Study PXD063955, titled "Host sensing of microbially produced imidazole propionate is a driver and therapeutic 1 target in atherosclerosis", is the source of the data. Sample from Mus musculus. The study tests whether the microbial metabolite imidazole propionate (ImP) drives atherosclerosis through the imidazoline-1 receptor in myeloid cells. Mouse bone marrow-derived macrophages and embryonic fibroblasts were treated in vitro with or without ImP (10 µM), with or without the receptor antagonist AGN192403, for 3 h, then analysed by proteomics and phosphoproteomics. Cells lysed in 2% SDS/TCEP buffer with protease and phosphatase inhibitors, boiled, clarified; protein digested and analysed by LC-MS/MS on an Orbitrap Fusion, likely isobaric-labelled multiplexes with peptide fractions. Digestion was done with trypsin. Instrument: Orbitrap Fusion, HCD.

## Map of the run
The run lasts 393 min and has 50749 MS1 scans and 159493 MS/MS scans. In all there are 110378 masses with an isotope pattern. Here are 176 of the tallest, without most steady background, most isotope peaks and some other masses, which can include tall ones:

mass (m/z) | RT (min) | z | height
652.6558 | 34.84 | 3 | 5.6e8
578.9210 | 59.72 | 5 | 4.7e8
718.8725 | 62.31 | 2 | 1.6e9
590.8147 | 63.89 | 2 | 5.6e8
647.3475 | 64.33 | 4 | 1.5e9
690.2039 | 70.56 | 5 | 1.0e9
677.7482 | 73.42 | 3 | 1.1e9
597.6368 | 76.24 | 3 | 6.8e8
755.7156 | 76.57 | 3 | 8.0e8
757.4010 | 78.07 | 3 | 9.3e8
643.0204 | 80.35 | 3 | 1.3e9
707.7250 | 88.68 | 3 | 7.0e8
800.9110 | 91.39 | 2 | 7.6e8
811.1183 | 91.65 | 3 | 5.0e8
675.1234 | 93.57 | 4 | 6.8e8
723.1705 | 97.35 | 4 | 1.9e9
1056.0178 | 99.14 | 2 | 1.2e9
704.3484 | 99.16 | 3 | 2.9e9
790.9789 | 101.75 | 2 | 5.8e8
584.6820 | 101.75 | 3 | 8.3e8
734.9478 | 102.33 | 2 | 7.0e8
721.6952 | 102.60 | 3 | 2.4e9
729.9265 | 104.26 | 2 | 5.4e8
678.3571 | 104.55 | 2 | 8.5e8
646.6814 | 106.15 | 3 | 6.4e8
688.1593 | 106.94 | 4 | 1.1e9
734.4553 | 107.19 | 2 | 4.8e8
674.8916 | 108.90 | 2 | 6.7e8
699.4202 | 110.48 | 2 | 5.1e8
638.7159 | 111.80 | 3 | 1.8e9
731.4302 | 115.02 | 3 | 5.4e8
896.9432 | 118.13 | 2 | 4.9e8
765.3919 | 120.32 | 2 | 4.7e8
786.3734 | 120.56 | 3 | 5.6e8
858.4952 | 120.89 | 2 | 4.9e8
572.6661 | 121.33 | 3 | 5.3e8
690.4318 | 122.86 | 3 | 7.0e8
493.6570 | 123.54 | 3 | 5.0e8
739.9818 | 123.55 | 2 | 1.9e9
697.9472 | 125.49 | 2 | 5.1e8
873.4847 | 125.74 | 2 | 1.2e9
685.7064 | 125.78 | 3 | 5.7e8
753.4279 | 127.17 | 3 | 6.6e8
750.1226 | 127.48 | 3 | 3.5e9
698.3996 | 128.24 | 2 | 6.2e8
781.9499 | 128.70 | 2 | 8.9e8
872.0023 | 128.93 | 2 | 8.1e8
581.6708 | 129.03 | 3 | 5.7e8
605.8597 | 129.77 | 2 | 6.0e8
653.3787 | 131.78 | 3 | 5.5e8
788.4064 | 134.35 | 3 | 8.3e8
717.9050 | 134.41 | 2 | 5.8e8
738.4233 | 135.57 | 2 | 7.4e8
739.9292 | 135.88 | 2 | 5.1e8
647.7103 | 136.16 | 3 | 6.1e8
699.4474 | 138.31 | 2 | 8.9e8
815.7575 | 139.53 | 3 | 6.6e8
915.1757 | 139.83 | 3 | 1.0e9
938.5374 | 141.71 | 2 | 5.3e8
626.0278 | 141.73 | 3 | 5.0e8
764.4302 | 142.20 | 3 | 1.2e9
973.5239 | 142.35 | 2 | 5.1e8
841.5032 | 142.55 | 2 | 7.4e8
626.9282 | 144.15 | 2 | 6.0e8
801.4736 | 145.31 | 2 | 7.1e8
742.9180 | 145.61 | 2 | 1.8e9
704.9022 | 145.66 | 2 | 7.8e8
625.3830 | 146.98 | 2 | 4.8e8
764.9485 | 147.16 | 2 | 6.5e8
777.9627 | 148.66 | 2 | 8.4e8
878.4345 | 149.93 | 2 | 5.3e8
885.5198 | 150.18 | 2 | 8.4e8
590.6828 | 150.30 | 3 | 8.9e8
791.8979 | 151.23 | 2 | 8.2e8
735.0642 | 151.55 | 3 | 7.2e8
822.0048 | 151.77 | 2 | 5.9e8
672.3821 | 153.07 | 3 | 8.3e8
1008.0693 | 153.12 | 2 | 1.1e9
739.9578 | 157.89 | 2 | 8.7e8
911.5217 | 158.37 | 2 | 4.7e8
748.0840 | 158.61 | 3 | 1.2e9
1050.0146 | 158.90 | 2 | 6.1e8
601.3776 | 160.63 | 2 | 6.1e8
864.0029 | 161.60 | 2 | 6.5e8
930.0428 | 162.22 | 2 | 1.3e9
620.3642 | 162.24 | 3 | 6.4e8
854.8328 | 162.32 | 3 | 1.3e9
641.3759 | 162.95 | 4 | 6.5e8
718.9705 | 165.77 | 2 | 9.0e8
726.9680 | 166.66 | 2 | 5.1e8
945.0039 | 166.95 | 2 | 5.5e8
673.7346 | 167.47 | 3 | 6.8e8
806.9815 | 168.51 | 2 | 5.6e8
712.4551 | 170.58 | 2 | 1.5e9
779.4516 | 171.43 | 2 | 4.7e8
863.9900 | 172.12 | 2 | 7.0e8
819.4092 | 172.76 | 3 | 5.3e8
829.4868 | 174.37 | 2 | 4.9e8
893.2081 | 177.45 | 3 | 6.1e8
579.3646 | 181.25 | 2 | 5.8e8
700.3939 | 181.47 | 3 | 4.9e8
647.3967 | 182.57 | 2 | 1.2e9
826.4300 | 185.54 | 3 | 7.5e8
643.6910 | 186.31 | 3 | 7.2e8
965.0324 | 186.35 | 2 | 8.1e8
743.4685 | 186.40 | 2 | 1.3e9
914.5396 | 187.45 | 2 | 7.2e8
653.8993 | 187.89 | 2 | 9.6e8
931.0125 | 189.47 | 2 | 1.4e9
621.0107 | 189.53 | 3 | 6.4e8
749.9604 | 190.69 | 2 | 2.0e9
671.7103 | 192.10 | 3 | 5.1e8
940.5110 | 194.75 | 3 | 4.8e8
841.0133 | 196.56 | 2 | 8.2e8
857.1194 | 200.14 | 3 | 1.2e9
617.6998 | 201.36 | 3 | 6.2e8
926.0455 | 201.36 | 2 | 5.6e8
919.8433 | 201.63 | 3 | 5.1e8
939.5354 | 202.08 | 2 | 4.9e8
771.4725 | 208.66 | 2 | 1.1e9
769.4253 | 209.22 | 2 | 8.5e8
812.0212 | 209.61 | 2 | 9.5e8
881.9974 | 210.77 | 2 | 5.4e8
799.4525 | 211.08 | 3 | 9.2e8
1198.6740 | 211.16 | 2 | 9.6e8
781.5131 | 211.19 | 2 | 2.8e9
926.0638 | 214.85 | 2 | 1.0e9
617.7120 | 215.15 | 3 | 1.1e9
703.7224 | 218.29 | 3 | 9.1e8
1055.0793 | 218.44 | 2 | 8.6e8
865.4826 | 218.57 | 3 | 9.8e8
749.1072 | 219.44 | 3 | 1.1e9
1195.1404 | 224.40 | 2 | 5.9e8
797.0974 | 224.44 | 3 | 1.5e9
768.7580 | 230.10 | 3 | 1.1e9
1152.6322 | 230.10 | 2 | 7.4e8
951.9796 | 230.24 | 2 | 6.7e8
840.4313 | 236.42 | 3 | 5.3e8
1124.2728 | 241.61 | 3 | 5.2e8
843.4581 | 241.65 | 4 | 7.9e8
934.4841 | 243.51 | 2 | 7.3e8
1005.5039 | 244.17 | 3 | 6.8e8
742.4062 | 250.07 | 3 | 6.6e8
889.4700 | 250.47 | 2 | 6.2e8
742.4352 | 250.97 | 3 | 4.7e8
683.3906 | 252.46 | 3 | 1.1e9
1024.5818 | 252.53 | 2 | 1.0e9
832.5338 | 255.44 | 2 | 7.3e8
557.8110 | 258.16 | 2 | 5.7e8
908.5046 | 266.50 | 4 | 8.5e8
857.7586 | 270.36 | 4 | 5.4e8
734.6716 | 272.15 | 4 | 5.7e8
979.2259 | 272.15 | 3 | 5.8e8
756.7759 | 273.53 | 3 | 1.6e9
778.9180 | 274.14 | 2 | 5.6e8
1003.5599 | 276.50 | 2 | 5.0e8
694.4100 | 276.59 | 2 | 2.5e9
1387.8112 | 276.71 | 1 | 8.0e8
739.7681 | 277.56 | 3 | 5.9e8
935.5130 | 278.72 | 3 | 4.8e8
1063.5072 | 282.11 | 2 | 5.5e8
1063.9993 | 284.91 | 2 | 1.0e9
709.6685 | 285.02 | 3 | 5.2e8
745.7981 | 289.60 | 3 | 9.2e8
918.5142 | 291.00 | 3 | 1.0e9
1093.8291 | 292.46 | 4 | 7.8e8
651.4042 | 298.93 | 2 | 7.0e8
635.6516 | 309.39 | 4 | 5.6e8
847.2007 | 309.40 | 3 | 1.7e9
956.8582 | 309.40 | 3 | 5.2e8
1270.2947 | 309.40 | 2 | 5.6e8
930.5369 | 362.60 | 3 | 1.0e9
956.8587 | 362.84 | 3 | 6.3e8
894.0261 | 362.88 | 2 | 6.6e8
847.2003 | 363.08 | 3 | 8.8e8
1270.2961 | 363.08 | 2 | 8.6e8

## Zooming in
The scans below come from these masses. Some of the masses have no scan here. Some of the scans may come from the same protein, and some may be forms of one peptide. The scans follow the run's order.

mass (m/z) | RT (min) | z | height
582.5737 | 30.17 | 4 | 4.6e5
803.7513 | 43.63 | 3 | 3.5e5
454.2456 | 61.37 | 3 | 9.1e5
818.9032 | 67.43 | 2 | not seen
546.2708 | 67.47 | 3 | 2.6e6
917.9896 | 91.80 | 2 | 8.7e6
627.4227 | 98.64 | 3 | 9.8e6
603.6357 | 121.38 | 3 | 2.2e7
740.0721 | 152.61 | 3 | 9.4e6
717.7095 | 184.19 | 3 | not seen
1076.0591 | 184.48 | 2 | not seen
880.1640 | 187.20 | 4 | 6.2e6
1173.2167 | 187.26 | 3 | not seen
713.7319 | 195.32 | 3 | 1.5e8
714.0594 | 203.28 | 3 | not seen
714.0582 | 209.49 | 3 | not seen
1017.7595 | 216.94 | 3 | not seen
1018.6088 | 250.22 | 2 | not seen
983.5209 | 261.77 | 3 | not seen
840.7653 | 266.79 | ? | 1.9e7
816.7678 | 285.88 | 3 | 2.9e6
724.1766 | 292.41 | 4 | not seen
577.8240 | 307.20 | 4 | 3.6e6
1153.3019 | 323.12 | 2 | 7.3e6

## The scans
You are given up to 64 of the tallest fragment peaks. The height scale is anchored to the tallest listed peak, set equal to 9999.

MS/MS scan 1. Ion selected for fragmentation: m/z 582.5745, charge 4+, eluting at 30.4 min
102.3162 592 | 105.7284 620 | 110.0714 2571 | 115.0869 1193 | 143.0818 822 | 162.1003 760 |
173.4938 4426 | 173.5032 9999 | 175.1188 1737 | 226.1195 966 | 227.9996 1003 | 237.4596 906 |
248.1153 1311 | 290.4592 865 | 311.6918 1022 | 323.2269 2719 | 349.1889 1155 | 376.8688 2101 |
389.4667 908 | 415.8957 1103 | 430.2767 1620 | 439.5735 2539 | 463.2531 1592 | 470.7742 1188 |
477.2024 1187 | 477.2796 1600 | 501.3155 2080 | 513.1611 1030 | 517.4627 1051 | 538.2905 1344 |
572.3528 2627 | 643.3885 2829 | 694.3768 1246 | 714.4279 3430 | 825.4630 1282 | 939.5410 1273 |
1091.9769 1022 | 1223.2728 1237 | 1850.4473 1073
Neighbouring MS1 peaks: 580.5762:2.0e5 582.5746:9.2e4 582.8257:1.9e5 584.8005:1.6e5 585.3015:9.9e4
What each peak is: 175.12 is y1, 430.28 is y4, 501.32 is y5, 572.35 is y6, 643.39 is y7, 714.43 is y8, 939.54 is y10, 349.19 is b8^3, 415.90 is b10^3, 439.57 is b11^3, 694.38 is b12^2, 463.25 is b12^3, 538.29 is b14^3, 825.46 is y9-NH3, 115.09 is int AA-CO, 143.08 is int AA, 226.12 is int PQ, 110.07 is imm H
Likeliest peptide: [TMTpro]-HGAPGPSHTVAAPQAAAAAALR at M+1
Estimated confidence: highly likely
Source protein: Nuclear pore complex protein Nup214 (Nup214, Q80U93)

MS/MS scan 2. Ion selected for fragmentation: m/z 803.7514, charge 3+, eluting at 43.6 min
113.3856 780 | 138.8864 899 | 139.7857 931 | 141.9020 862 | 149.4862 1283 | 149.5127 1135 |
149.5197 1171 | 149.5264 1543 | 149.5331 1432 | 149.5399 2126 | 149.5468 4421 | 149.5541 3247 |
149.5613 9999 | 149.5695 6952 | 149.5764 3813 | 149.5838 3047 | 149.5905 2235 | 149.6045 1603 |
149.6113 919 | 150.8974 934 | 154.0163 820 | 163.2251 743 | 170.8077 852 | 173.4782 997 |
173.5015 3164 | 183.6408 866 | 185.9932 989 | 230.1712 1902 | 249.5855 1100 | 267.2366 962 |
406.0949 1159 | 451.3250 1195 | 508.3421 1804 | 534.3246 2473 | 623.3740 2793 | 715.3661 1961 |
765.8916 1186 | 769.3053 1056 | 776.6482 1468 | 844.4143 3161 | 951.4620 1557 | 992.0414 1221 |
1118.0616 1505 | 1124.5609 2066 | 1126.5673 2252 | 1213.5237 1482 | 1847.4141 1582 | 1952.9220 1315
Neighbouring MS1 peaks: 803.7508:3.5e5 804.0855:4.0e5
What each peak is: 451.33 is y1, 508.34 is y2, 623.37 is y3, 534.32 is b5^2, 715.37 is b8^2, 844.41 is b10^2, 951.46 is b12^2
Likeliest peptide: [TMTpro]-K[TMTpro]GTGDC[Carbamidomethyl]SDEEVDGK[TMTpro]
Estimated confidence: highly likely
Source protein: Myosin-9 (Myh9, Q8VDD5)

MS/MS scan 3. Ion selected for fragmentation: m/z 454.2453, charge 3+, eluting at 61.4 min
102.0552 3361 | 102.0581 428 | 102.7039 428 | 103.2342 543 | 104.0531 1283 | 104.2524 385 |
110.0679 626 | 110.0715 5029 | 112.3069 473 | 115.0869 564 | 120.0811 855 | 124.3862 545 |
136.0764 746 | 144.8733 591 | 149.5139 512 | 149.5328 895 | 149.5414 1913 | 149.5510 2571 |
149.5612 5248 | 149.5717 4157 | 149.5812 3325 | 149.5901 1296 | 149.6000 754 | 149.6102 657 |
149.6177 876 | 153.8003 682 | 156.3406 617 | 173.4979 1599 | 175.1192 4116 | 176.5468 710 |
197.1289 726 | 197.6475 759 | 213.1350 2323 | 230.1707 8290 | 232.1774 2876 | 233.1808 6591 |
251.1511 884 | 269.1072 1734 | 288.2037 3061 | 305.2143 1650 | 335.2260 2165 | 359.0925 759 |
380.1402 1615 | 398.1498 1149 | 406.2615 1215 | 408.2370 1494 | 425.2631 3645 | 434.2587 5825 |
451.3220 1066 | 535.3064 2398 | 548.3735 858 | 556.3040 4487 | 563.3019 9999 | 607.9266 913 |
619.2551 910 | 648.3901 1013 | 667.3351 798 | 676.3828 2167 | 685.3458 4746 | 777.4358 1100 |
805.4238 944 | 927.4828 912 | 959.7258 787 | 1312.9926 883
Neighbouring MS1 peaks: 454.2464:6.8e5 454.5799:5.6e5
What each peak is: 175.12 is y1, 288.20 is y2, 425.26 is y3, 213.14 is y3^2, 556.30 is y4, 685.35 is y5, 927.48 is y7, 434.26 is b1, 563.30 is b2, 676.38 is b3, 805.42 is b4, 408.24 is y3-NH3, 667.34 is y5-H2O, 406.26 is a1, 535.31 is a2, 648.39 is a3, 777.44 is a4, 251.15 is int HL, 269.11 is int MH, 380.14 is int EMH-H2O, 398.15 is int EMH, 102.06 is imm E, 104.05 is imm M, 110.07 is imm H, 305.21 is intact tag
Likeliest peptide: [TMTpro]-EEIEMHLR
Estimated confidence: almost certain
Source protein: Chondroitin sulfate N-acetylgalactosaminyltransferase 2 (Csgalnact2, Q8C1F4)

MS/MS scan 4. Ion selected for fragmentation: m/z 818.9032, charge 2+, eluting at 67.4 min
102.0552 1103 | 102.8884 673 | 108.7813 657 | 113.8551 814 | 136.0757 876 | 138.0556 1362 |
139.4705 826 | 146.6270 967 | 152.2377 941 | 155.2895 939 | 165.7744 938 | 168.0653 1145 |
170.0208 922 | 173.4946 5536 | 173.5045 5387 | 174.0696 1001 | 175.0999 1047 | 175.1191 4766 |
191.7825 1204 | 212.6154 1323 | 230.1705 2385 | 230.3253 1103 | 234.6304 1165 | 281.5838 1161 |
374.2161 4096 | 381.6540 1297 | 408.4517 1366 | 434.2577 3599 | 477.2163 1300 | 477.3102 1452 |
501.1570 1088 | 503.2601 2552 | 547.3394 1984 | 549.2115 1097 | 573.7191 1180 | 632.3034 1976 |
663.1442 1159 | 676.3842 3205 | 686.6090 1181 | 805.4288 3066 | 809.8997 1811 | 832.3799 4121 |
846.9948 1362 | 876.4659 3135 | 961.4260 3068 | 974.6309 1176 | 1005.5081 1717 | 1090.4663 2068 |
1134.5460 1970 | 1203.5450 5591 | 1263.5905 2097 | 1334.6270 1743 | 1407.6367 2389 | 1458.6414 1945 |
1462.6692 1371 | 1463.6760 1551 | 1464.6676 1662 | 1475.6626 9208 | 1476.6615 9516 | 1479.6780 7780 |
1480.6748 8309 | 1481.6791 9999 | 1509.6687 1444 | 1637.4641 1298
What each peak is: 175.12 is y1, 374.22 is y3, 503.26 is y4, 632.30 is y5, 832.38 is y7, 961.43 is y8, 1090.47 is y9, 1203.55 is y10, 434.26 is b1, 547.34 is b2, 676.38 is b3, 805.43 is b4, 876.47 is b5, 1005.51 is b6, 1134.55 is b7, 1263.59 is b8, 1334.63 is b9, 1462.67 is b10, 809.90 is parent-H2O^2, 102.06 is imm E, 1463.68 is b10 isotope, 1464.67 is b10 2nd isotope
Likeliest peptide: [TMTpro]-Q[Deamidated]LEEAEEEAQR
Estimated confidence: almost certain
Source protein: Myosin-9 (Myh9, Q8VDD5)

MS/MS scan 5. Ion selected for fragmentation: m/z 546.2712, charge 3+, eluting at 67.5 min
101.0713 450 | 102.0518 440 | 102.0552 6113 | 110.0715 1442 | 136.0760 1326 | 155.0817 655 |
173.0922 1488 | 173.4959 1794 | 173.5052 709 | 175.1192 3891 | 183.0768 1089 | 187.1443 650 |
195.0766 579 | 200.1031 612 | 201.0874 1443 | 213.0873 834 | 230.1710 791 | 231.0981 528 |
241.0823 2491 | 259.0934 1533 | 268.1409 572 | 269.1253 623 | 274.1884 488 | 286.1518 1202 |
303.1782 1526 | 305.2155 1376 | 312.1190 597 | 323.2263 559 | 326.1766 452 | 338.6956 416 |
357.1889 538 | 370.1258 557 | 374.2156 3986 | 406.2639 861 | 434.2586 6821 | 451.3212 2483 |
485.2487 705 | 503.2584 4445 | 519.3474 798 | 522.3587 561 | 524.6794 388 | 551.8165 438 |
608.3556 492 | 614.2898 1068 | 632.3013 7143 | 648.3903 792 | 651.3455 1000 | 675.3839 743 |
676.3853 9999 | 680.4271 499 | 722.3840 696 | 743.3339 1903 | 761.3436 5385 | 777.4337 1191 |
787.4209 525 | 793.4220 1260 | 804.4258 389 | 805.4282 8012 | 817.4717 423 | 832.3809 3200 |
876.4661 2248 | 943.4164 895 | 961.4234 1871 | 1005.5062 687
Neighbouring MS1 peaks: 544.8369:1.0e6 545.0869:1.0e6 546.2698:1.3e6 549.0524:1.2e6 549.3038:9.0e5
The same neutral mass as scan 4, in a different charge state and at about the same time. Recurring here: that scan's b5, b6, y1, y3, y4, y5, y7 and y8.
What each peak is: 175.12 is y1, 303.18 is y2, 374.22 is y3, 503.26 is y4, 632.30 is y5, 761.34 is y6, 832.38 is y7, 961.42 is y8, 434.26 is b1, 676.39 is b3, 805.43 is b4, 876.47 is b5, 1005.51 is b6, 286.15 is y2-NH3, 357.19 is y3-NH3, 485.25 is y4-H2O, 614.29 is y5-H2O, 743.33 is y6-H2O, 943.42 is y8-H2O, 787.42 is b4-H2O, 406.26 is a1, 519.35 is a2, 648.39 is a3, 777.43 is a4, 173.09 is int EA-CO, 183.08 is int EA-H2O, 200.10 is int AQ, 201.09 is int EA, 231.10 is int EE-CO, 241.08 is int EE-H2O, 259.09 is int EE, 101.07 is imm Q, 102.06 is imm E, 305.22 is intact tag
Likeliest peptide: [TMTpro]-Q[Deamidated]LEEAEEEAQR
Estimated confidence: almost certain
Source protein: Myosin-9 (Myh9, Q8VDD5)

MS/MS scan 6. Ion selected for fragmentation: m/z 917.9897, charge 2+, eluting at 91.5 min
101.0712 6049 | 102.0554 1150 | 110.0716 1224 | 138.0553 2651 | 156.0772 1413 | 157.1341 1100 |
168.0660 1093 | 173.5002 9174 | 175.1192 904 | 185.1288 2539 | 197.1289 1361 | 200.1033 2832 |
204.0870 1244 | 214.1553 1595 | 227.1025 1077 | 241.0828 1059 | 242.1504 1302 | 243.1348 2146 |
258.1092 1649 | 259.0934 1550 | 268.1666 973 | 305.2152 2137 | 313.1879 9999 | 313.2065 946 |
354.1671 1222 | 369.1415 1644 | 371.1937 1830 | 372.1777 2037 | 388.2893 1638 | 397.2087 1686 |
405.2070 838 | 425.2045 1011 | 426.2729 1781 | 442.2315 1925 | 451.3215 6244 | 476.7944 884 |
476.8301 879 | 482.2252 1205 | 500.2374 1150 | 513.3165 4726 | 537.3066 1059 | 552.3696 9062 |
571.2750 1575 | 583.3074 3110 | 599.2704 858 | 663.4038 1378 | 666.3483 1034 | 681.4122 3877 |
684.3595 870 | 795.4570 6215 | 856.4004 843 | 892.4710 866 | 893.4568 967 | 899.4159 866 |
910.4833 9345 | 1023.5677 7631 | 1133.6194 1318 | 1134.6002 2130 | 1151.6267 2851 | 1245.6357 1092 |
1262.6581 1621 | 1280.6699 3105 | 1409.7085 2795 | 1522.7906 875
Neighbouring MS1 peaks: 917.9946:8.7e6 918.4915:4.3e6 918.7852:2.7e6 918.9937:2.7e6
What each peak is: 451.32 is y1, 552.37 is y2, 681.41 is y3, 795.46 is y4, 910.48 is y5, 1023.57 is y6, 1151.63 is y7, 1280.67 is y8, 1409.71 is y9, 1522.79 is y10, 185.13 is b2, 313.19 is b3, 426.27 is b4, 684.36 is b6, 663.40 is y3-H2O, 892.47 is y5-H2O, 893.46 is y5-NH3, 1133.62 is y7-H2O, 1134.60 is y7-NH3, 1262.66 is y8-H2O, 537.31 is b5-H2O, 666.35 is b6-H2O, 157.13 is a2, 200.10 is int AQ, 214.16 is int QL-CO, 241.08 is int EE-H2O, 242.15 is int QL, 243.13 is int LE, 258.11 is int EQ, 259.09 is int EE, 354.17 is int LEE-H2O, 371.19 is int QLE, 372.18 is int LEE, 442.23 is int AQLE, 500.24 is int QLEE, 101.07 is imm Q, 102.06 is imm E, 305.22 is intact tag
Likeliest peptide: IAQLEEQLDNETK[TMTpro]
Estimated confidence: almost certain
Source protein: Myosin-9 (Myh9, Q8VDD5)

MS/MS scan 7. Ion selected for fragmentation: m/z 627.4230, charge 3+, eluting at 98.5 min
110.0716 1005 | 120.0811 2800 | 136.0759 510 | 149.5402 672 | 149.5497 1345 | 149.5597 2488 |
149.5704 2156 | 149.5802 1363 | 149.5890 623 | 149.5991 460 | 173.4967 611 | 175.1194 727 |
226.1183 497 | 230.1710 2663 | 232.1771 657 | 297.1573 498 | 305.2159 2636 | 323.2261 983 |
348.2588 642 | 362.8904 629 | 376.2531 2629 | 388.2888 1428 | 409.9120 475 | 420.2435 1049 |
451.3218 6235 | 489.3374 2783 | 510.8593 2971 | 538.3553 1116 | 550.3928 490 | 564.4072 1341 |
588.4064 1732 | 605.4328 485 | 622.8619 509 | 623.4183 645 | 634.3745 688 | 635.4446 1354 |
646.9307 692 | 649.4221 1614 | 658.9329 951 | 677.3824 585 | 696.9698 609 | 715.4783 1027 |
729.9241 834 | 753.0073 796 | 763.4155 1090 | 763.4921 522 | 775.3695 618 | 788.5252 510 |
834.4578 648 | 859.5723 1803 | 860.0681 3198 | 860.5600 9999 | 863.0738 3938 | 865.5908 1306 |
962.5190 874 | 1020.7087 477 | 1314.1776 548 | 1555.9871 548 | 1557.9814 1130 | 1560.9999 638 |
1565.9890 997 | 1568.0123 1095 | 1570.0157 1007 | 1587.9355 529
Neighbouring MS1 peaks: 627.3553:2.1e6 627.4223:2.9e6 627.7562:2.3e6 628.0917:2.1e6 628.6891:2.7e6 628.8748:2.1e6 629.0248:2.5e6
What each peak is: 451.32 is y1, 564.41 is y2, 635.44 is y3, 860.56 is y5, 646.93 is y6^2, 753.01 is y8^2, 376.25 is b1, 489.34 is b2, 588.41 is b3, 1020.71 is b4, 510.86 is b4^2, 623.42 is b6^2, 658.93 is b7^2, 715.48 is b8^2, 348.26 is a1, 297.16 is int PQA, 305.22 is intact tag
Likeliest peptide: [TMTpro]-ALVK[TMTpro]PQAIK[TMTpro]
Estimated confidence: almost certain
Source protein: Large ribosomal subunit protein eL29 (Rpl29, P47915)

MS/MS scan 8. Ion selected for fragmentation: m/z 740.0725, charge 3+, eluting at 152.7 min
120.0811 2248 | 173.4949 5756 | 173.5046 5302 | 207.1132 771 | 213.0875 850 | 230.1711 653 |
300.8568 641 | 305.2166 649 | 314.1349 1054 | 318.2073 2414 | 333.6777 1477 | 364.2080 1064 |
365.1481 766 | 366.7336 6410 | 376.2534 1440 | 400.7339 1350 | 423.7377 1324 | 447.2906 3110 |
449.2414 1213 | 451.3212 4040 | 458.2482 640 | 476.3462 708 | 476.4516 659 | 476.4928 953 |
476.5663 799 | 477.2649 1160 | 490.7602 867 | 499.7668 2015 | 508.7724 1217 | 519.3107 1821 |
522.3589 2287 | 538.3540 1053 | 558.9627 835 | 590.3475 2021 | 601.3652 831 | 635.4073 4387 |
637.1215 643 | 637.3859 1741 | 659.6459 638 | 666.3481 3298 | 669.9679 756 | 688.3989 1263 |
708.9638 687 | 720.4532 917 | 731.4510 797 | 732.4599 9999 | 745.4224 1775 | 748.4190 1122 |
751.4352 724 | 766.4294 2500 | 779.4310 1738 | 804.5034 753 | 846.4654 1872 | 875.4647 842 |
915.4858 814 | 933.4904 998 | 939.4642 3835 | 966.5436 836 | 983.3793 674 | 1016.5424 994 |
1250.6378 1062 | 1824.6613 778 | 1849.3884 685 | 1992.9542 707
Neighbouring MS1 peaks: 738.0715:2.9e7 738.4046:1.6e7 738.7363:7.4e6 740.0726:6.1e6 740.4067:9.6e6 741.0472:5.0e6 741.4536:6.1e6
What each peak is: 451.32 is y1, 538.35 is y2, 635.41 is y3, 318.21 is y3^2, 732.46 is y4, 366.73 is y4^2, 558.96 is y14^3, 376.25 is b1, 447.29 is b2, 601.37 is b4, 688.40 is b5, 745.42 is b6, 846.47 is b7, 915.49 is b8-H2O, 1016.54 is b9-H2O, 1250.64 is b11-H2O, 120.08 is imm F, 305.22 is intact tag
Likeliest peptide: [TMTpro]-AAPGSGTSTFSFAPPSK[TMTpro]
Estimated confidence: almost certain
Source protein: Nuclear pore complex protein Nup214 (Nup214, Q80U93)
Looks chimeric with: [TMTpro]-DVM[Oxidation]IC[Carbamidomethyl]PDTSLEDAK[TMTpro] (3+), giving 519.31 is b2, 522.36 is y2, 637.39 is y3, 666.35 is b3, 766.43 is y4, 779.43 is b4, 939.46 is b5, 966.54 is y6

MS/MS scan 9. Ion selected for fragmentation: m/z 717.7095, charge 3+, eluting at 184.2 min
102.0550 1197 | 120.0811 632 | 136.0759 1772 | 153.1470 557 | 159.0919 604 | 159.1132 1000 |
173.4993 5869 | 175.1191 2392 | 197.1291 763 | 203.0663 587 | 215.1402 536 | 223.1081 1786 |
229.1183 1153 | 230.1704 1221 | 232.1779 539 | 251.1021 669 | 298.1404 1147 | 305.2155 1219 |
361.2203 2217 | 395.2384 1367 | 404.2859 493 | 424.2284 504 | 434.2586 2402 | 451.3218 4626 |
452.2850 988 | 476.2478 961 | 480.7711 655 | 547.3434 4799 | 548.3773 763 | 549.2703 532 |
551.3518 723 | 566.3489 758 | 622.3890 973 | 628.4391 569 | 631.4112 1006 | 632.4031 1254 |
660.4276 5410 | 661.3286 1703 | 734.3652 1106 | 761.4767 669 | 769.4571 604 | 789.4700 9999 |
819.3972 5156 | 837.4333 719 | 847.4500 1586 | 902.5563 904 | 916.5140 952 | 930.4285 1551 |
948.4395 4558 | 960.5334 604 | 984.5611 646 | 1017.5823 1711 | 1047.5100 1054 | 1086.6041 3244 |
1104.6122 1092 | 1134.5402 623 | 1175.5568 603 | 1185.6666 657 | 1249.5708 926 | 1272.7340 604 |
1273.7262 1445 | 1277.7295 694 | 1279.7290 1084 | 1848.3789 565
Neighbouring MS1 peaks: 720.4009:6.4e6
What each peak is: 175.12 is y1, 361.22 is y3, 476.25 is y4, 661.33 is y6, 819.40 is y8, 948.44 is y9, 1047.51 is y10, 1134.54 is y11, 1249.57 is y12, 434.26 is b1, 547.34 is b2, 660.43 is b3, 789.47 is b4, 902.56 is b5, 1017.58 is b6, 1104.61 is b7, 930.43 is y9-H2O, 1086.60 is b7-H2O, 1185.67 is b8-H2O, 761.48 is a4, 203.07 is int DS, 229.12 is int LD, 102.06 is imm E, 305.22 is intact tag
Likeliest peptide: [TMTpro]-ELLELDSVETGGQDSVR
Estimated confidence: almost certain
Source protein: BAG family molecular chaperone regulator 4 (Bag4, Q8CI61)

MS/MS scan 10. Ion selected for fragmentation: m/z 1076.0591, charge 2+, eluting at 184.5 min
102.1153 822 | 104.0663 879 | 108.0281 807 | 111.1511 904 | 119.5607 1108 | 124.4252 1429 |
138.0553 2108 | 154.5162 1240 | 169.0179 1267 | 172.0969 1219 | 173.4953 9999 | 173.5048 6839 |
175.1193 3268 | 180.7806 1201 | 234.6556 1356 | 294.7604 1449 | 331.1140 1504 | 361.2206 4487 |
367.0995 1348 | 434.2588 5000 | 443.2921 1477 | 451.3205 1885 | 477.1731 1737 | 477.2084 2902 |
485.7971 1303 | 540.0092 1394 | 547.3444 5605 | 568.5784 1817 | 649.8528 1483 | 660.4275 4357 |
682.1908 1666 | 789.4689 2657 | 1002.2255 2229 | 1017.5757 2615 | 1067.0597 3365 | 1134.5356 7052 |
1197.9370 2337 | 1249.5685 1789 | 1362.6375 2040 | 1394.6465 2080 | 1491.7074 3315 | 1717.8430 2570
Same neutral mass as scan 9, at another charge and at about the same time. Shared peaks include scan 9's b2, b3, b4, b6, y1, y3, y11 and y12.
What each peak is: 175.12 is y1, 361.22 is y3, 1134.54 is y11, 1249.57 is y12, 1362.64 is y13, 1491.71 is y14, 1717.84 is y16, 434.26 is b1, 547.34 is b2, 660.43 is b3, 789.47 is b4, 1017.58 is b6, 1067.06 is parent-H2O^2
Likeliest peptide: [TMTpro]-ELLELDSVETGGQDSVR
Estimated confidence: almost certain
Source protein: BAG family molecular chaperone regulator 4 (Bag4, Q8CI61)

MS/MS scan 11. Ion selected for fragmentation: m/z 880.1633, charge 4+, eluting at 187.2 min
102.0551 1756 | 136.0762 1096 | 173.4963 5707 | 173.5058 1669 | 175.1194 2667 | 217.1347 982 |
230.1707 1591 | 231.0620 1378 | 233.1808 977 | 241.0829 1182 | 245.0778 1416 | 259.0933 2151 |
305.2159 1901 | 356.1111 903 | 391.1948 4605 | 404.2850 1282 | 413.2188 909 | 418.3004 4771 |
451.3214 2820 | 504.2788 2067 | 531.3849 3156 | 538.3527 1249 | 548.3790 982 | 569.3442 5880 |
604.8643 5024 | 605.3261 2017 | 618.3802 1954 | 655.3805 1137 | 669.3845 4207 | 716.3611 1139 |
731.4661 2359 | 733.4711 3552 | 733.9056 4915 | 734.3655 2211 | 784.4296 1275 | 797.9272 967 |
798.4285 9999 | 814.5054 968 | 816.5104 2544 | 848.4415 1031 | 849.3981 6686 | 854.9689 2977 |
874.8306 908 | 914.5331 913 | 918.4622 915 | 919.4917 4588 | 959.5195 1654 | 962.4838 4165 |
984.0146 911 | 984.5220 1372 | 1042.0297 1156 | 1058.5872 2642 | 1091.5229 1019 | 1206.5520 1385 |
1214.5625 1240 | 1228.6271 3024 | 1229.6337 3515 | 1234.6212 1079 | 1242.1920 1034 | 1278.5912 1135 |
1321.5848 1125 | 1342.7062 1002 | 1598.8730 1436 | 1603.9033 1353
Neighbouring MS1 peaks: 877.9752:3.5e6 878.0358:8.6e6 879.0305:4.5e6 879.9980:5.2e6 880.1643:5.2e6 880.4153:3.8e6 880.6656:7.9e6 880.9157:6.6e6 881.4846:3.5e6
What each peak is: 175.12 is y1, 391.19 is y3, 504.28 is y4, 605.33 is y5, 734.37 is y6, 849.40 is y7, 962.48 is y8, 1091.52 is y9, 1206.55 is y10, 1321.58 is y11, 569.34 is b5^2, 604.86 is b6^2, 669.38 is b7^2, 733.91 is b8^2, 798.43 is b9^2, 854.97 is b10^2, 919.49 is b11^2, 984.01 is b12^2, 1278.59 is b17^2, 716.36 is y6-H2O, 231.06 is int DD, 241.08 is int EE-H2O, 245.08 is int ED, 259.09 is int EE, 102.06 is imm E, 305.22 is intact tag, 984.52 is b12^2 isotope
Likeliest peptide: [TMTpro]-AEAEK[TMTpro]AEEELEEDDDDELDETLSER
Estimated confidence: almost certain
Source protein: Mitochondrial import receptor subunit TOM22 homolog (Tomm22, Q9CPQ3)

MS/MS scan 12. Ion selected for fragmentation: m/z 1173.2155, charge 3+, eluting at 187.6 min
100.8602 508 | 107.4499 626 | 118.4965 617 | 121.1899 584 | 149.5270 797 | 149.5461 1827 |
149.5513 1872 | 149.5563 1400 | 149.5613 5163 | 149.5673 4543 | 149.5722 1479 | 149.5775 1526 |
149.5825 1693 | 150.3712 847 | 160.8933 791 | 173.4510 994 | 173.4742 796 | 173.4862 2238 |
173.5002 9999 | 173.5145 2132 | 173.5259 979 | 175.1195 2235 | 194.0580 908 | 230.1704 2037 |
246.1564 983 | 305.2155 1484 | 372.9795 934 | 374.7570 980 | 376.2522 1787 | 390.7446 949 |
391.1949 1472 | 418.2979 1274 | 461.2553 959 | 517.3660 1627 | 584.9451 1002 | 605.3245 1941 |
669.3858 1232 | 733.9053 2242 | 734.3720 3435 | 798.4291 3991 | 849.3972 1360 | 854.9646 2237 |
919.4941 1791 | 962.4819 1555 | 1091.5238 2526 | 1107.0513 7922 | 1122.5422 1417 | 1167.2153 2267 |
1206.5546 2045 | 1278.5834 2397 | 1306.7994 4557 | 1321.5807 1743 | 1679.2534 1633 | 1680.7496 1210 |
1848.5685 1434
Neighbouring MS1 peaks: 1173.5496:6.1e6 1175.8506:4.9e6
Same neutral mass as scan 11, at another charge and at about the same time. Recurring here: that scan's y3, y5, y6, y7, y8, y9, y10 and y11.
What each peak is: 175.12 is y1, 391.19 is y3, 605.32 is y5, 734.37 is y6, 849.40 is y7, 962.48 is y8, 1091.52 is y9, 1206.55 is y10, 1321.58 is y11, 376.25 is b1, 669.39 is b7^2, 733.91 is b8^2, 798.43 is b9^2, 854.96 is b10^2, 919.49 is b11^2, 1278.58 is b17^2, 1167.22 is parent-H2O^3, 305.22 is intact tag
Likeliest peptide: [TMTpro]-AEAEK[TMTpro]AEEELEEDDDDELDETLSER
Estimated confidence: almost certain
Source protein: Mitochondrial import receptor subunit TOM22 homolog (Tomm22, Q9CPQ3)

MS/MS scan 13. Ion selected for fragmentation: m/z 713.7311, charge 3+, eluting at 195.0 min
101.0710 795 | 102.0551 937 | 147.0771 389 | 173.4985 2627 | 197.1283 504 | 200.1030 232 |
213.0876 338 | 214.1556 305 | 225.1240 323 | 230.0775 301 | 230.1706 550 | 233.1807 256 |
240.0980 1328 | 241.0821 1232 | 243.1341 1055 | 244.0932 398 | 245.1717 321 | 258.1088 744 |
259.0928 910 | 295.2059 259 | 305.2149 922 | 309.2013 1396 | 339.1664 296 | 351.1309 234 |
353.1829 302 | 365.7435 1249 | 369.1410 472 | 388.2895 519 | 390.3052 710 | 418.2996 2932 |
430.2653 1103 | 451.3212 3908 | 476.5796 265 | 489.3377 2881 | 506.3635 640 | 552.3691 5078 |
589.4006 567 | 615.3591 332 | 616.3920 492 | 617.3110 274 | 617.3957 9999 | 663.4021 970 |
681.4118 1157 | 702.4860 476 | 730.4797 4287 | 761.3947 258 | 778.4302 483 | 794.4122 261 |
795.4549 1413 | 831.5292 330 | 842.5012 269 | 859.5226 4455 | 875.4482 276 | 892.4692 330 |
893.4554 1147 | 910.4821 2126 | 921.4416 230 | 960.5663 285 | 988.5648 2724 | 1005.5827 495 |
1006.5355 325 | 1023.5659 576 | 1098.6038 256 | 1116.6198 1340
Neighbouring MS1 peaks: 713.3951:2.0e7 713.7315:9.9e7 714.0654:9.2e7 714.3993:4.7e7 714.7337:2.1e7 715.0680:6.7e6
Relative to scan 6, this peptide measures about 304.21 Da heavier. The peaks in common include scan 6's y1, y2, y3, y4, y5 and y6. Shifted by that mass: scan 6's b2 to 489.34, b3 to 617.40, b4 to 730.48, b6 to 988.56.
What each peak is: 451.32 is y1, 552.37 is y2, 681.41 is y3, 795.45 is y4, 910.48 is y5, 1023.57 is y6, 418.30 is b1, 489.34 is b2, 617.40 is b3, 730.48 is b4, 859.52 is b5, 988.56 is b6, 1116.62 is b7, 663.40 is y3-H2O, 778.43 is y4-NH3, 892.47 is y5-H2O, 893.46 is y5-NH3, 1006.54 is y6-NH3, 842.50 is b5-NH3, 1098.60 is b7-H2O, 390.31 is a1, 589.40 is a3, 702.49 is a4, 831.53 is a5, 960.57 is a6, 200.10 is int AQ, 225.12 is int LE-H2O, 230.08 is int DN, 240.10 is int EQ-H2O, 241.08 is int EE-H2O, 243.13 is int LE, 244.09 is int NE, 258.11 is int EQ, 259.09 is int EE, 101.07 is imm Q, 102.06 is imm E, 305.21 is intact tag
Likeliest peptide: [TMTpro]-IAQLEEQLDNETK[TMTpro]
Estimated confidence: almost certain
Source protein: Myosin-9 (Myh9, Q8VDD5)

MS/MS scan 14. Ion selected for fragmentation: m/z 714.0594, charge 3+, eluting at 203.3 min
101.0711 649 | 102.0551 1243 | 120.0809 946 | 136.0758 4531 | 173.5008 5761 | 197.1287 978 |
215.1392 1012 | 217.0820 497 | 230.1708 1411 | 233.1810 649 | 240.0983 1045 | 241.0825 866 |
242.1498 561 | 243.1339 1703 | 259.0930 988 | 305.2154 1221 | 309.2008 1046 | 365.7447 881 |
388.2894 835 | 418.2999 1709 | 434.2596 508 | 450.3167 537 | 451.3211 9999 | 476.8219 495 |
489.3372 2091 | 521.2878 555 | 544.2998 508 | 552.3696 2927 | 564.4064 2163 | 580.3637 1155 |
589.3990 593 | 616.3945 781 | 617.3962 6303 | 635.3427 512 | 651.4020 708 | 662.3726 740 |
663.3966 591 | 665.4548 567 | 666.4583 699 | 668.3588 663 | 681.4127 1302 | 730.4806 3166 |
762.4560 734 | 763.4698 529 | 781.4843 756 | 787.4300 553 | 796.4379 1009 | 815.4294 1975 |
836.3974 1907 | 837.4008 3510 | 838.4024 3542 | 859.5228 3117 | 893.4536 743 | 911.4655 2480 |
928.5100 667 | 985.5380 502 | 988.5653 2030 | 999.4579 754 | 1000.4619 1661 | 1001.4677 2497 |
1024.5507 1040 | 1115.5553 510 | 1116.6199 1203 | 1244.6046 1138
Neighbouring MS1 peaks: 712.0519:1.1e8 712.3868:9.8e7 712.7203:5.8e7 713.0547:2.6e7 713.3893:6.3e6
Relative to scan 13, the neutral mass is about 0.98 Da heavier. Recurring here: scan 13's b3, b4, b5, b6, b7, y1, y2 and y3. Shifted by that mass: that scan's y4 to 796.44, y5 to 911.47, y6 to 1024.55.
What each peak is: 451.32 is y1, 552.37 is y2, 681.41 is y3, 796.44 is y4, 911.47 is y5, 1024.55 is y6, 418.30 is b1, 489.34 is b2, 617.40 is b3, 730.48 is b4, 859.52 is b5, 988.57 is b6, 1116.62 is b7, 663.40 is y3-H2O, 893.45 is y5-H2O, 589.40 is a3, 215.14 is int LE-CO, 241.08 is int EE-H2O, 242.15 is int QL, 243.13 is int LE, 259.09 is int EE, 101.07 is imm Q, 102.06 is imm E, 305.22 is intact tag
Likeliest peptide: [TMTpro]-IAQLEEQLDN[Deamidated]ETK[TMTpro]
Estimated confidence: almost certain
Source protein: Myosin-9 (Myh9, Q8VDD5)

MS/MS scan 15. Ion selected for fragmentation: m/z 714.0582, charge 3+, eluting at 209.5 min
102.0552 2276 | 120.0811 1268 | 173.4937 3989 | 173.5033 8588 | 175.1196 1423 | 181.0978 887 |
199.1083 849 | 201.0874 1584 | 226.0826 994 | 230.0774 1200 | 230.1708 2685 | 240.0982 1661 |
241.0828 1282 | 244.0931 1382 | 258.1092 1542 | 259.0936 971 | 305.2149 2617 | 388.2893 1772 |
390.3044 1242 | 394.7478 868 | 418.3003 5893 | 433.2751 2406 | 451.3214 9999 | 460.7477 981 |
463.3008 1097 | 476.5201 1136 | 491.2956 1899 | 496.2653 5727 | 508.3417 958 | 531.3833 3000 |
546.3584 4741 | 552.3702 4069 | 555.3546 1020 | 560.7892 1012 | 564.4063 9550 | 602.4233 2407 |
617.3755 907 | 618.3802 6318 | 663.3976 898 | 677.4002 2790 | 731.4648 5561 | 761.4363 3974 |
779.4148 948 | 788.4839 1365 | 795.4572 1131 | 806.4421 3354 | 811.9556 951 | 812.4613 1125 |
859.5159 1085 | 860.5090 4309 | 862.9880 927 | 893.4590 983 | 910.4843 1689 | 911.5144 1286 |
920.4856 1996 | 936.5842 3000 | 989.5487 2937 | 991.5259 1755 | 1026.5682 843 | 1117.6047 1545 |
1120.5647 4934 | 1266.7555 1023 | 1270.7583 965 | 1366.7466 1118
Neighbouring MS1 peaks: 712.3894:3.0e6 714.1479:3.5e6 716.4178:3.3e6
The same precursor as scan 14, but 6 min later. A modification may sit on another residue here, which would move the fragments between the two sites. Shared peaks include that scan's b1, y1 and y2.
What each peak is: 451.32 is y1, 552.37 is y2, 795.46 is y4, 910.48 is y5, 418.30 is b1, 618.38 is b3, 731.46 is b4, 860.51 is b5, 989.55 is b6, 1117.60 is b7, 663.40 is y3-H2O, 893.46 is y5-NH3, 390.30 is a1, 102.06 is imm E, 305.21 is intact tag
Likeliest peptide: [TMTpro]-IAQ[Deamidated]LEEQLDNETK[TMTpro]
Estimated confidence: almost certain
Source protein: Myosin-9 (Myh9, Q8VDD5)

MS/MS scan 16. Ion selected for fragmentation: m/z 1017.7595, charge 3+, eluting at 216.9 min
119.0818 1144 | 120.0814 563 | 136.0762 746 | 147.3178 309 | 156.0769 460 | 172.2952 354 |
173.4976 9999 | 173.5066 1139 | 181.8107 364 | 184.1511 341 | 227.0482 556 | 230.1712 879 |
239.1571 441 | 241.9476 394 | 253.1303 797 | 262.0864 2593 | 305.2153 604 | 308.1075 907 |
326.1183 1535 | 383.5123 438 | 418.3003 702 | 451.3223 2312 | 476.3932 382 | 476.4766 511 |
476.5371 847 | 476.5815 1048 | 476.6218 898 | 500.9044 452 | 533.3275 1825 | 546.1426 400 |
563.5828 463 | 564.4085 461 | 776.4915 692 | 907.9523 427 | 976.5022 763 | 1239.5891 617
What each peak is: no assignments
Likeliest peptide: not identified

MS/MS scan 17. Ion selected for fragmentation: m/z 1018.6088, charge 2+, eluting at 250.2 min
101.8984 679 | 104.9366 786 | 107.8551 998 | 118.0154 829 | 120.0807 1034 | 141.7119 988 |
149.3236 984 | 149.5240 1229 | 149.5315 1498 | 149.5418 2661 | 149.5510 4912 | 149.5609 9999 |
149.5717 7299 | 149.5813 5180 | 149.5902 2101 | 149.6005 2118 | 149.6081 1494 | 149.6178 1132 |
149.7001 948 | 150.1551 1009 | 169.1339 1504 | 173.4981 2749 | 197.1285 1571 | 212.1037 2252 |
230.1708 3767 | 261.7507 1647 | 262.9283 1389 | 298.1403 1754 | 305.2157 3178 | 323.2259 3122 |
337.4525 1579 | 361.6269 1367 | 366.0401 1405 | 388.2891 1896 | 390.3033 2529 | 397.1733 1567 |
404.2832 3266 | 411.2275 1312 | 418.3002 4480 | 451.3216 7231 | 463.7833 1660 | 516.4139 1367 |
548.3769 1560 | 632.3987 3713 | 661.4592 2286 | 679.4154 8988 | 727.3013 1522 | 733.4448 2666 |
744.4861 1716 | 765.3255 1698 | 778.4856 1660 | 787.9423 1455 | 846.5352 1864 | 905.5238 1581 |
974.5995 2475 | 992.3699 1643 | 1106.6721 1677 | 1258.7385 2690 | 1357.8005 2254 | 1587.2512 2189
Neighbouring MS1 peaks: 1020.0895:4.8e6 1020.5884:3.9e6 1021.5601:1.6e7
What each peak is: 451.32 is y1, 679.42 is y3, 778.49 is y4, 418.30 is b1, 632.40 is b3, 733.44 is b4, 846.54 is b5, 1258.74 is b9, 1357.80 is b10, 390.30 is a1, 305.22 is intact tag
Likeliest peptide: [TMTpro]-IVDTIQGLNVPMK[TMTpro]
Estimated confidence: almost certain
Source protein: Nuclear pore complex protein Nup214 (Nup214, Q80U93)

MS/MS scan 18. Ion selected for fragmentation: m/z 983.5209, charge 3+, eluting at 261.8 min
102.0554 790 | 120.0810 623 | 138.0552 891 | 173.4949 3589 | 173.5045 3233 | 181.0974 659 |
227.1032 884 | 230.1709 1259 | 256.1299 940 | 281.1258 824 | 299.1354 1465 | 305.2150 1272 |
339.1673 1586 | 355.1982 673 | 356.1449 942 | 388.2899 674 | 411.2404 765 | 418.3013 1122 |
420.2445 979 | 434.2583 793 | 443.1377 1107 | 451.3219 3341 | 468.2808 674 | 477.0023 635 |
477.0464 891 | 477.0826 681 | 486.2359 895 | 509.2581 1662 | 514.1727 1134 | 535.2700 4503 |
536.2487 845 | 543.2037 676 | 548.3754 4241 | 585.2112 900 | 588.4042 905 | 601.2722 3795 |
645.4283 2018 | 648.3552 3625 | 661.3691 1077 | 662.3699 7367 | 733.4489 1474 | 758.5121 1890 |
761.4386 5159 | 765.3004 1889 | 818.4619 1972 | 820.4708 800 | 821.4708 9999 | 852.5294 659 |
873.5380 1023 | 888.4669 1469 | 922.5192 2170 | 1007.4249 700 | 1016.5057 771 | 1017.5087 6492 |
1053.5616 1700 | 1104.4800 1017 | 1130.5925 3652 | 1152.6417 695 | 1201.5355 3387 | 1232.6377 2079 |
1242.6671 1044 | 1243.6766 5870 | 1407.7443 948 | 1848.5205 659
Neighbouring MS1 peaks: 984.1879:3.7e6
What each peak is: 451.32 is y1, 821.47 is y5, 411.24 is y5^2, 922.52 is y6, 1053.56 is y7, 1407.74 is y11, 434.26 is b1, 662.37 is b3, 888.47 is b5, 1017.51 is b6, 1130.59 is b7, 1243.68 is b8, 256.13 is int PSA, 281.13 is int PSN-H2O, 299.14 is int PSN, 355.20 is int PSAV, 356.14 is int PEE, 486.24 is int PSAVM, 102.06 is imm E, 305.22 is intact tag
Likeliest peptide: [TMTpro]-ELDPEEILPSNPSAVMTPGSEK[TMTpro]
Estimated confidence: almost certain
Source protein: Protein KTI12 homolog (Kti12, Q9D1R2)

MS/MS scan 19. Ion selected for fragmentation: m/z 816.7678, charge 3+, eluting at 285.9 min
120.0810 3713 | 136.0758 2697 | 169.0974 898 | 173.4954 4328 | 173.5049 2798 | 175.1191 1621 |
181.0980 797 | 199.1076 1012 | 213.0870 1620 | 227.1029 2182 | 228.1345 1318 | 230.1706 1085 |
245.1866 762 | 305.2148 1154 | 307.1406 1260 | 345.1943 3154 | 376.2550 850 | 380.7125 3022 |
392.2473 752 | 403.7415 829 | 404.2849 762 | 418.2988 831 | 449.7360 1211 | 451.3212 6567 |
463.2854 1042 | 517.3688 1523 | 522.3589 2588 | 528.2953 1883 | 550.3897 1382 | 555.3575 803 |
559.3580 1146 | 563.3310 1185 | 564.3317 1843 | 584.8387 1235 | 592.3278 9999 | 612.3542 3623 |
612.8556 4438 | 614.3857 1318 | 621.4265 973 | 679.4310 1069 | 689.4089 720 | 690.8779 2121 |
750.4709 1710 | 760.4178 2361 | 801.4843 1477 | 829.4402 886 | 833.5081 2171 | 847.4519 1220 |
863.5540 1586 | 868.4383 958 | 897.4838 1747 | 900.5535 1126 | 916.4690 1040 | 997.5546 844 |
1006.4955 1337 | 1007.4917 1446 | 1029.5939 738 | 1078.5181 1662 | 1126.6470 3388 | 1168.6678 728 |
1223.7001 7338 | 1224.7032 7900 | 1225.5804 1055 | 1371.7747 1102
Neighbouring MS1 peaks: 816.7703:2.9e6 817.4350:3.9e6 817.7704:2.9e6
What each peak is: 175.12 is y1, 559.36 is y5, 801.48 is y7, 900.55 is y8, 1029.59 is y9, 1126.65 is y10, 1223.70 is y11, 612.35 is y11^2, 392.25 is b1, 463.29 is b2, 592.33 is b3, 760.42 is b5, 847.45 is b6, 1078.52 is b8, 1225.58 is b9, 829.44 is b6-H2O, 564.33 is a3, 120.08 is imm F, 305.21 is intact tag, 612.86 is y11^2 isotope, 1224.70 is y11 isotope
Likeliest peptide: [TMTpro]-SAEPASC[Carbamidomethyl]AFPPEVLESLALR
Estimated confidence: almost certain
Source protein: Protein KTI12 homolog (Kti12, Q9D1R2)

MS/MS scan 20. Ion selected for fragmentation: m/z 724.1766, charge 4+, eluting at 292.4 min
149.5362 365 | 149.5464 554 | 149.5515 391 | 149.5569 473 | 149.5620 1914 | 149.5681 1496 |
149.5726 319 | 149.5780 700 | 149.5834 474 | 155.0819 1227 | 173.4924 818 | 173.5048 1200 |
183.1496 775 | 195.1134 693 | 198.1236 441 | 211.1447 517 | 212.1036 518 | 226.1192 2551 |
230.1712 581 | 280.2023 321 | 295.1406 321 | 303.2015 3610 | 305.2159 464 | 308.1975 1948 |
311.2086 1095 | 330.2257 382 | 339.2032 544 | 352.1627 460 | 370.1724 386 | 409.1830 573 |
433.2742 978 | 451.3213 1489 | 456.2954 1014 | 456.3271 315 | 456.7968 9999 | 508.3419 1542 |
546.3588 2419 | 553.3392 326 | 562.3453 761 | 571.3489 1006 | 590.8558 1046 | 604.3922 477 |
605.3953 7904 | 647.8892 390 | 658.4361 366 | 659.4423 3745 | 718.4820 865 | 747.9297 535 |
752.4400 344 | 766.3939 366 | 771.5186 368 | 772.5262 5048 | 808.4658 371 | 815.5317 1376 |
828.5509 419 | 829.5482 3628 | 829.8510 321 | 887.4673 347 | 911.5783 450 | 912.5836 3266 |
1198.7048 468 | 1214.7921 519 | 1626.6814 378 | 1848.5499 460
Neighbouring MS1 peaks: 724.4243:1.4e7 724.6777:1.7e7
What each peak is: 451.32 is y1, 508.34 is y2, 605.40 is y3, 303.20 is y3^2, 718.48 is y4, 815.53 is y5, 912.58 is y6, 456.80 is y6^2, 433.27 is b1, 546.36 is b2, 659.44 is b3, 772.53 is b4, 829.55 is b5, 1198.70 is b9, 155.08 is int GP, 183.15 is int LP-CO, 195.11 is int PP, 211.14 is int LP, 212.10 is int PN, 226.12 is int PGA, 308.20 is int LPP, 339.20 is int PGAL, 370.17 is int GPNT, 305.22 is intact tag
Likeliest peptide: [TMTpro]-QILLGPNTGLSGGMPGALPPLPGK[TMTpro]
Estimated confidence: almost certain
Source protein: Mitochondrial import receptor subunit TOM22 homolog (Tomm22, Q9CPQ3)

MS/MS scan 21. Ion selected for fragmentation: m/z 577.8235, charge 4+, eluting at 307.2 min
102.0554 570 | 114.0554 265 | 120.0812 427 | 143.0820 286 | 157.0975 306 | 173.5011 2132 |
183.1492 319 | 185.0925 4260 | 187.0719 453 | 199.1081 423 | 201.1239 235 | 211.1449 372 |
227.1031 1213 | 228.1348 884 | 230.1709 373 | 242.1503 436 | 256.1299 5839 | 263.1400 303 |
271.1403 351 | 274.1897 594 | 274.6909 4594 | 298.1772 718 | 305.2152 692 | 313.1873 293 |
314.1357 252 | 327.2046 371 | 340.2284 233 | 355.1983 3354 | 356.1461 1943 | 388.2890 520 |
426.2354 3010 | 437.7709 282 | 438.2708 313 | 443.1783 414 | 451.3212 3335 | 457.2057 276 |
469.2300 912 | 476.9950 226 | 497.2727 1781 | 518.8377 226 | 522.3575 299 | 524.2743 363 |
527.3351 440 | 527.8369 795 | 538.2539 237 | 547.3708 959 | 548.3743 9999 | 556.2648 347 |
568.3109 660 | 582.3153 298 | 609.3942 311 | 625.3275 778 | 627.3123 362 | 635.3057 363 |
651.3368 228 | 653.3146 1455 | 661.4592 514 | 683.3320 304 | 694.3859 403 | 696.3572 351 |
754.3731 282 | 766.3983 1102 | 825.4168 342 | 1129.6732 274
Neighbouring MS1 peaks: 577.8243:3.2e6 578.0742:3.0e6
What each peak is: 451.32 is y1, 548.37 is y2, 274.69 is y2^2, 661.46 is y3, 1129.67 is y7, 114.06 is b1, 185.09 is b2, 256.13 is b3, 355.20 is b4, 426.24 is b5, 497.27 is b6, 568.31 is b7, 625.33 is b8, 157.10 is a2, 228.13 is a3, 327.20 is a4, 143.08 is int AA, 183.15 is int PL-CO, 187.07 is int GE, 199.11 is int EP-CO, 201.12 is int LS, 211.14 is int PL, 227.10 is int EP, 242.15 is int AAV, 271.14 is int AAAG, 298.18 is int PLS, 313.19 is int AAVA, 314.14 is int SPE, 356.15 is int PEE, 443.18 is int SPEE, 469.23 is int PEEL, 524.27 is int PLSPE, 582.32 is int PEELL, 653.31 is int PLSPEE, 102.06 is imm E, 305.22 is intact tag
Likeliest peptide: [Acetyl]-AAAVAAAGAGEPLSPEELLPK[TMTpro]
Estimated confidence: almost certain
Source protein: Mitochondrial import receptor subunit TOM22 homolog (Tomm22, Q9CPQ3)

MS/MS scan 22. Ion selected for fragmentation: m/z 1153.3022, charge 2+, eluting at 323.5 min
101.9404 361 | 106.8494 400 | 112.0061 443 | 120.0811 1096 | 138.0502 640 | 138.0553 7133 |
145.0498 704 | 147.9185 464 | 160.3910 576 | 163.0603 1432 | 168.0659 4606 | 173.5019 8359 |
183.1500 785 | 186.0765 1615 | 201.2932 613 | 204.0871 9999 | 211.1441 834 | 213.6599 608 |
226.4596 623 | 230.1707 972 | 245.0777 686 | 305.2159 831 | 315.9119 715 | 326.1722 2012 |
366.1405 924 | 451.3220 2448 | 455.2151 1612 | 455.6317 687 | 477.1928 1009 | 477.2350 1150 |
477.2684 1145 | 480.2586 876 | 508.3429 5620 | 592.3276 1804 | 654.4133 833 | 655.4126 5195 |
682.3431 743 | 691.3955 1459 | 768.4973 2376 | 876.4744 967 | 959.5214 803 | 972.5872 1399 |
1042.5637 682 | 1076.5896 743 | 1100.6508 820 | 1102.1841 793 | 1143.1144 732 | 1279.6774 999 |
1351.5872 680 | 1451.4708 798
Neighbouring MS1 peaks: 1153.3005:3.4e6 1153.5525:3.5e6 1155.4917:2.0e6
What each peak is: no assignments
Likeliest peptide: unidentified

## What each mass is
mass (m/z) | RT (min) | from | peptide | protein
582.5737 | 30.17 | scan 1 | [TMTpro]-HGAPGPSHTVAAPQAAAAAALR at M+1 | Nup214
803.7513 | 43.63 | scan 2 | [TMTpro]-K[TMTpro]GTGDC[Carbamidomethyl]SDEEVDGK[TMTpro] | Myh9
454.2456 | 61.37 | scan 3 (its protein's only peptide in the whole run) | [TMTpro]-EEIEMHLR | Csgalnact2 (rests on one peptide)
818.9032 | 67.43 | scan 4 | [TMTpro]-Q[Deamidated]LEEAEEEAQR | Myh9
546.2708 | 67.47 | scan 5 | [TMTpro]-Q[Deamidated]LEEAEEEAQR | Myh9
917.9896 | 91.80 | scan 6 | IAQLEEQLDNETK[TMTpro] | Myh9
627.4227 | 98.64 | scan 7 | [TMTpro]-ALVK[TMTpro]PQAIK[TMTpro] | Rpl29
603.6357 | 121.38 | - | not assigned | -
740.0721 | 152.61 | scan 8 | [TMTpro]-AAPGSGTSTFSFAPPSK[TMTpro] | Nup214
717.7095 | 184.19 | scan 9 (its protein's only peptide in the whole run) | [TMTpro]-ELLELDSVETGGQDSVR | Bag4 (rests on one peptide)
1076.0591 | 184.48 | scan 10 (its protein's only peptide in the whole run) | [TMTpro]-ELLELDSVETGGQDSVR | Bag4 (rests on one peptide)
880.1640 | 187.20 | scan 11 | [TMTpro]-AEAEK[TMTpro]AEEELEEDDDDELDETLSER | Tomm22
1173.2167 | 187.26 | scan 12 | [TMTpro]-AEAEK[TMTpro]AEEELEEDDDDELDETLSER | Tomm22
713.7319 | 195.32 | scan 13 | [TMTpro]-IAQLEEQLDNETK[TMTpro] | Myh9
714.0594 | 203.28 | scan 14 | [TMTpro]-IAQLEEQLDN[Deamidated]ETK[TMTpro] | Myh9
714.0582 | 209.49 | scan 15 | [TMTpro]-IAQ[Deamidated]LEEQLDNETK[TMTpro] | Myh9
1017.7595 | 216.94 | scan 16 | not assigned | -
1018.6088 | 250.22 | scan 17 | [TMTpro]-IVDTIQGLNVPMK[TMTpro] | Nup214
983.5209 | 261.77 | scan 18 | [TMTpro]-ELDPEEILPSNPSAVMTPGSEK[TMTpro] | Kti12
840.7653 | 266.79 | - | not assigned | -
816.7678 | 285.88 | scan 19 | [TMTpro]-SAEPASC[Carbamidomethyl]AFPPEVLESLALR | Kti12
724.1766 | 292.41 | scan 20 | [TMTpro]-QILLGPNTGLSGGMPGALPPLPGK[TMTpro] | Tomm22
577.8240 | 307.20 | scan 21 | [Acetyl]-AAAVAAAGAGEPLSPEELLPK[TMTpro] | Tomm22
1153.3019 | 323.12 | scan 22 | not assigned | -

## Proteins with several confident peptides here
- Scans 1, 8 and 17: 3 peptides of Nuclear pore complex protein Nup214 (Nup214, Q80U93). These scans cover residues 80-92, 509-525 and 1083-1104 of its 2085 residues.
- Scans 2, 4, 5, 6, 13, 14 and 15: 3 peptides of Myosin-9 (Myh9, Q8VDD5). These scans cover residues 1816-1828, 1878-1888 and 1937-1950 of its 1960 residues.
- Scans 11, 12, 20 and 21: 3 peptides of Mitochondrial import receptor subunit TOM22 homolog (Tomm22, Q9CPQ3). These scans cover residues 2-47 and 118-141 of its 142 residues.
- Scans 18 and 19: 2 peptides of Protein KTI12 homolog (Kti12, Q9D1R2). These scans cover residues 171-212 of its 351 residues.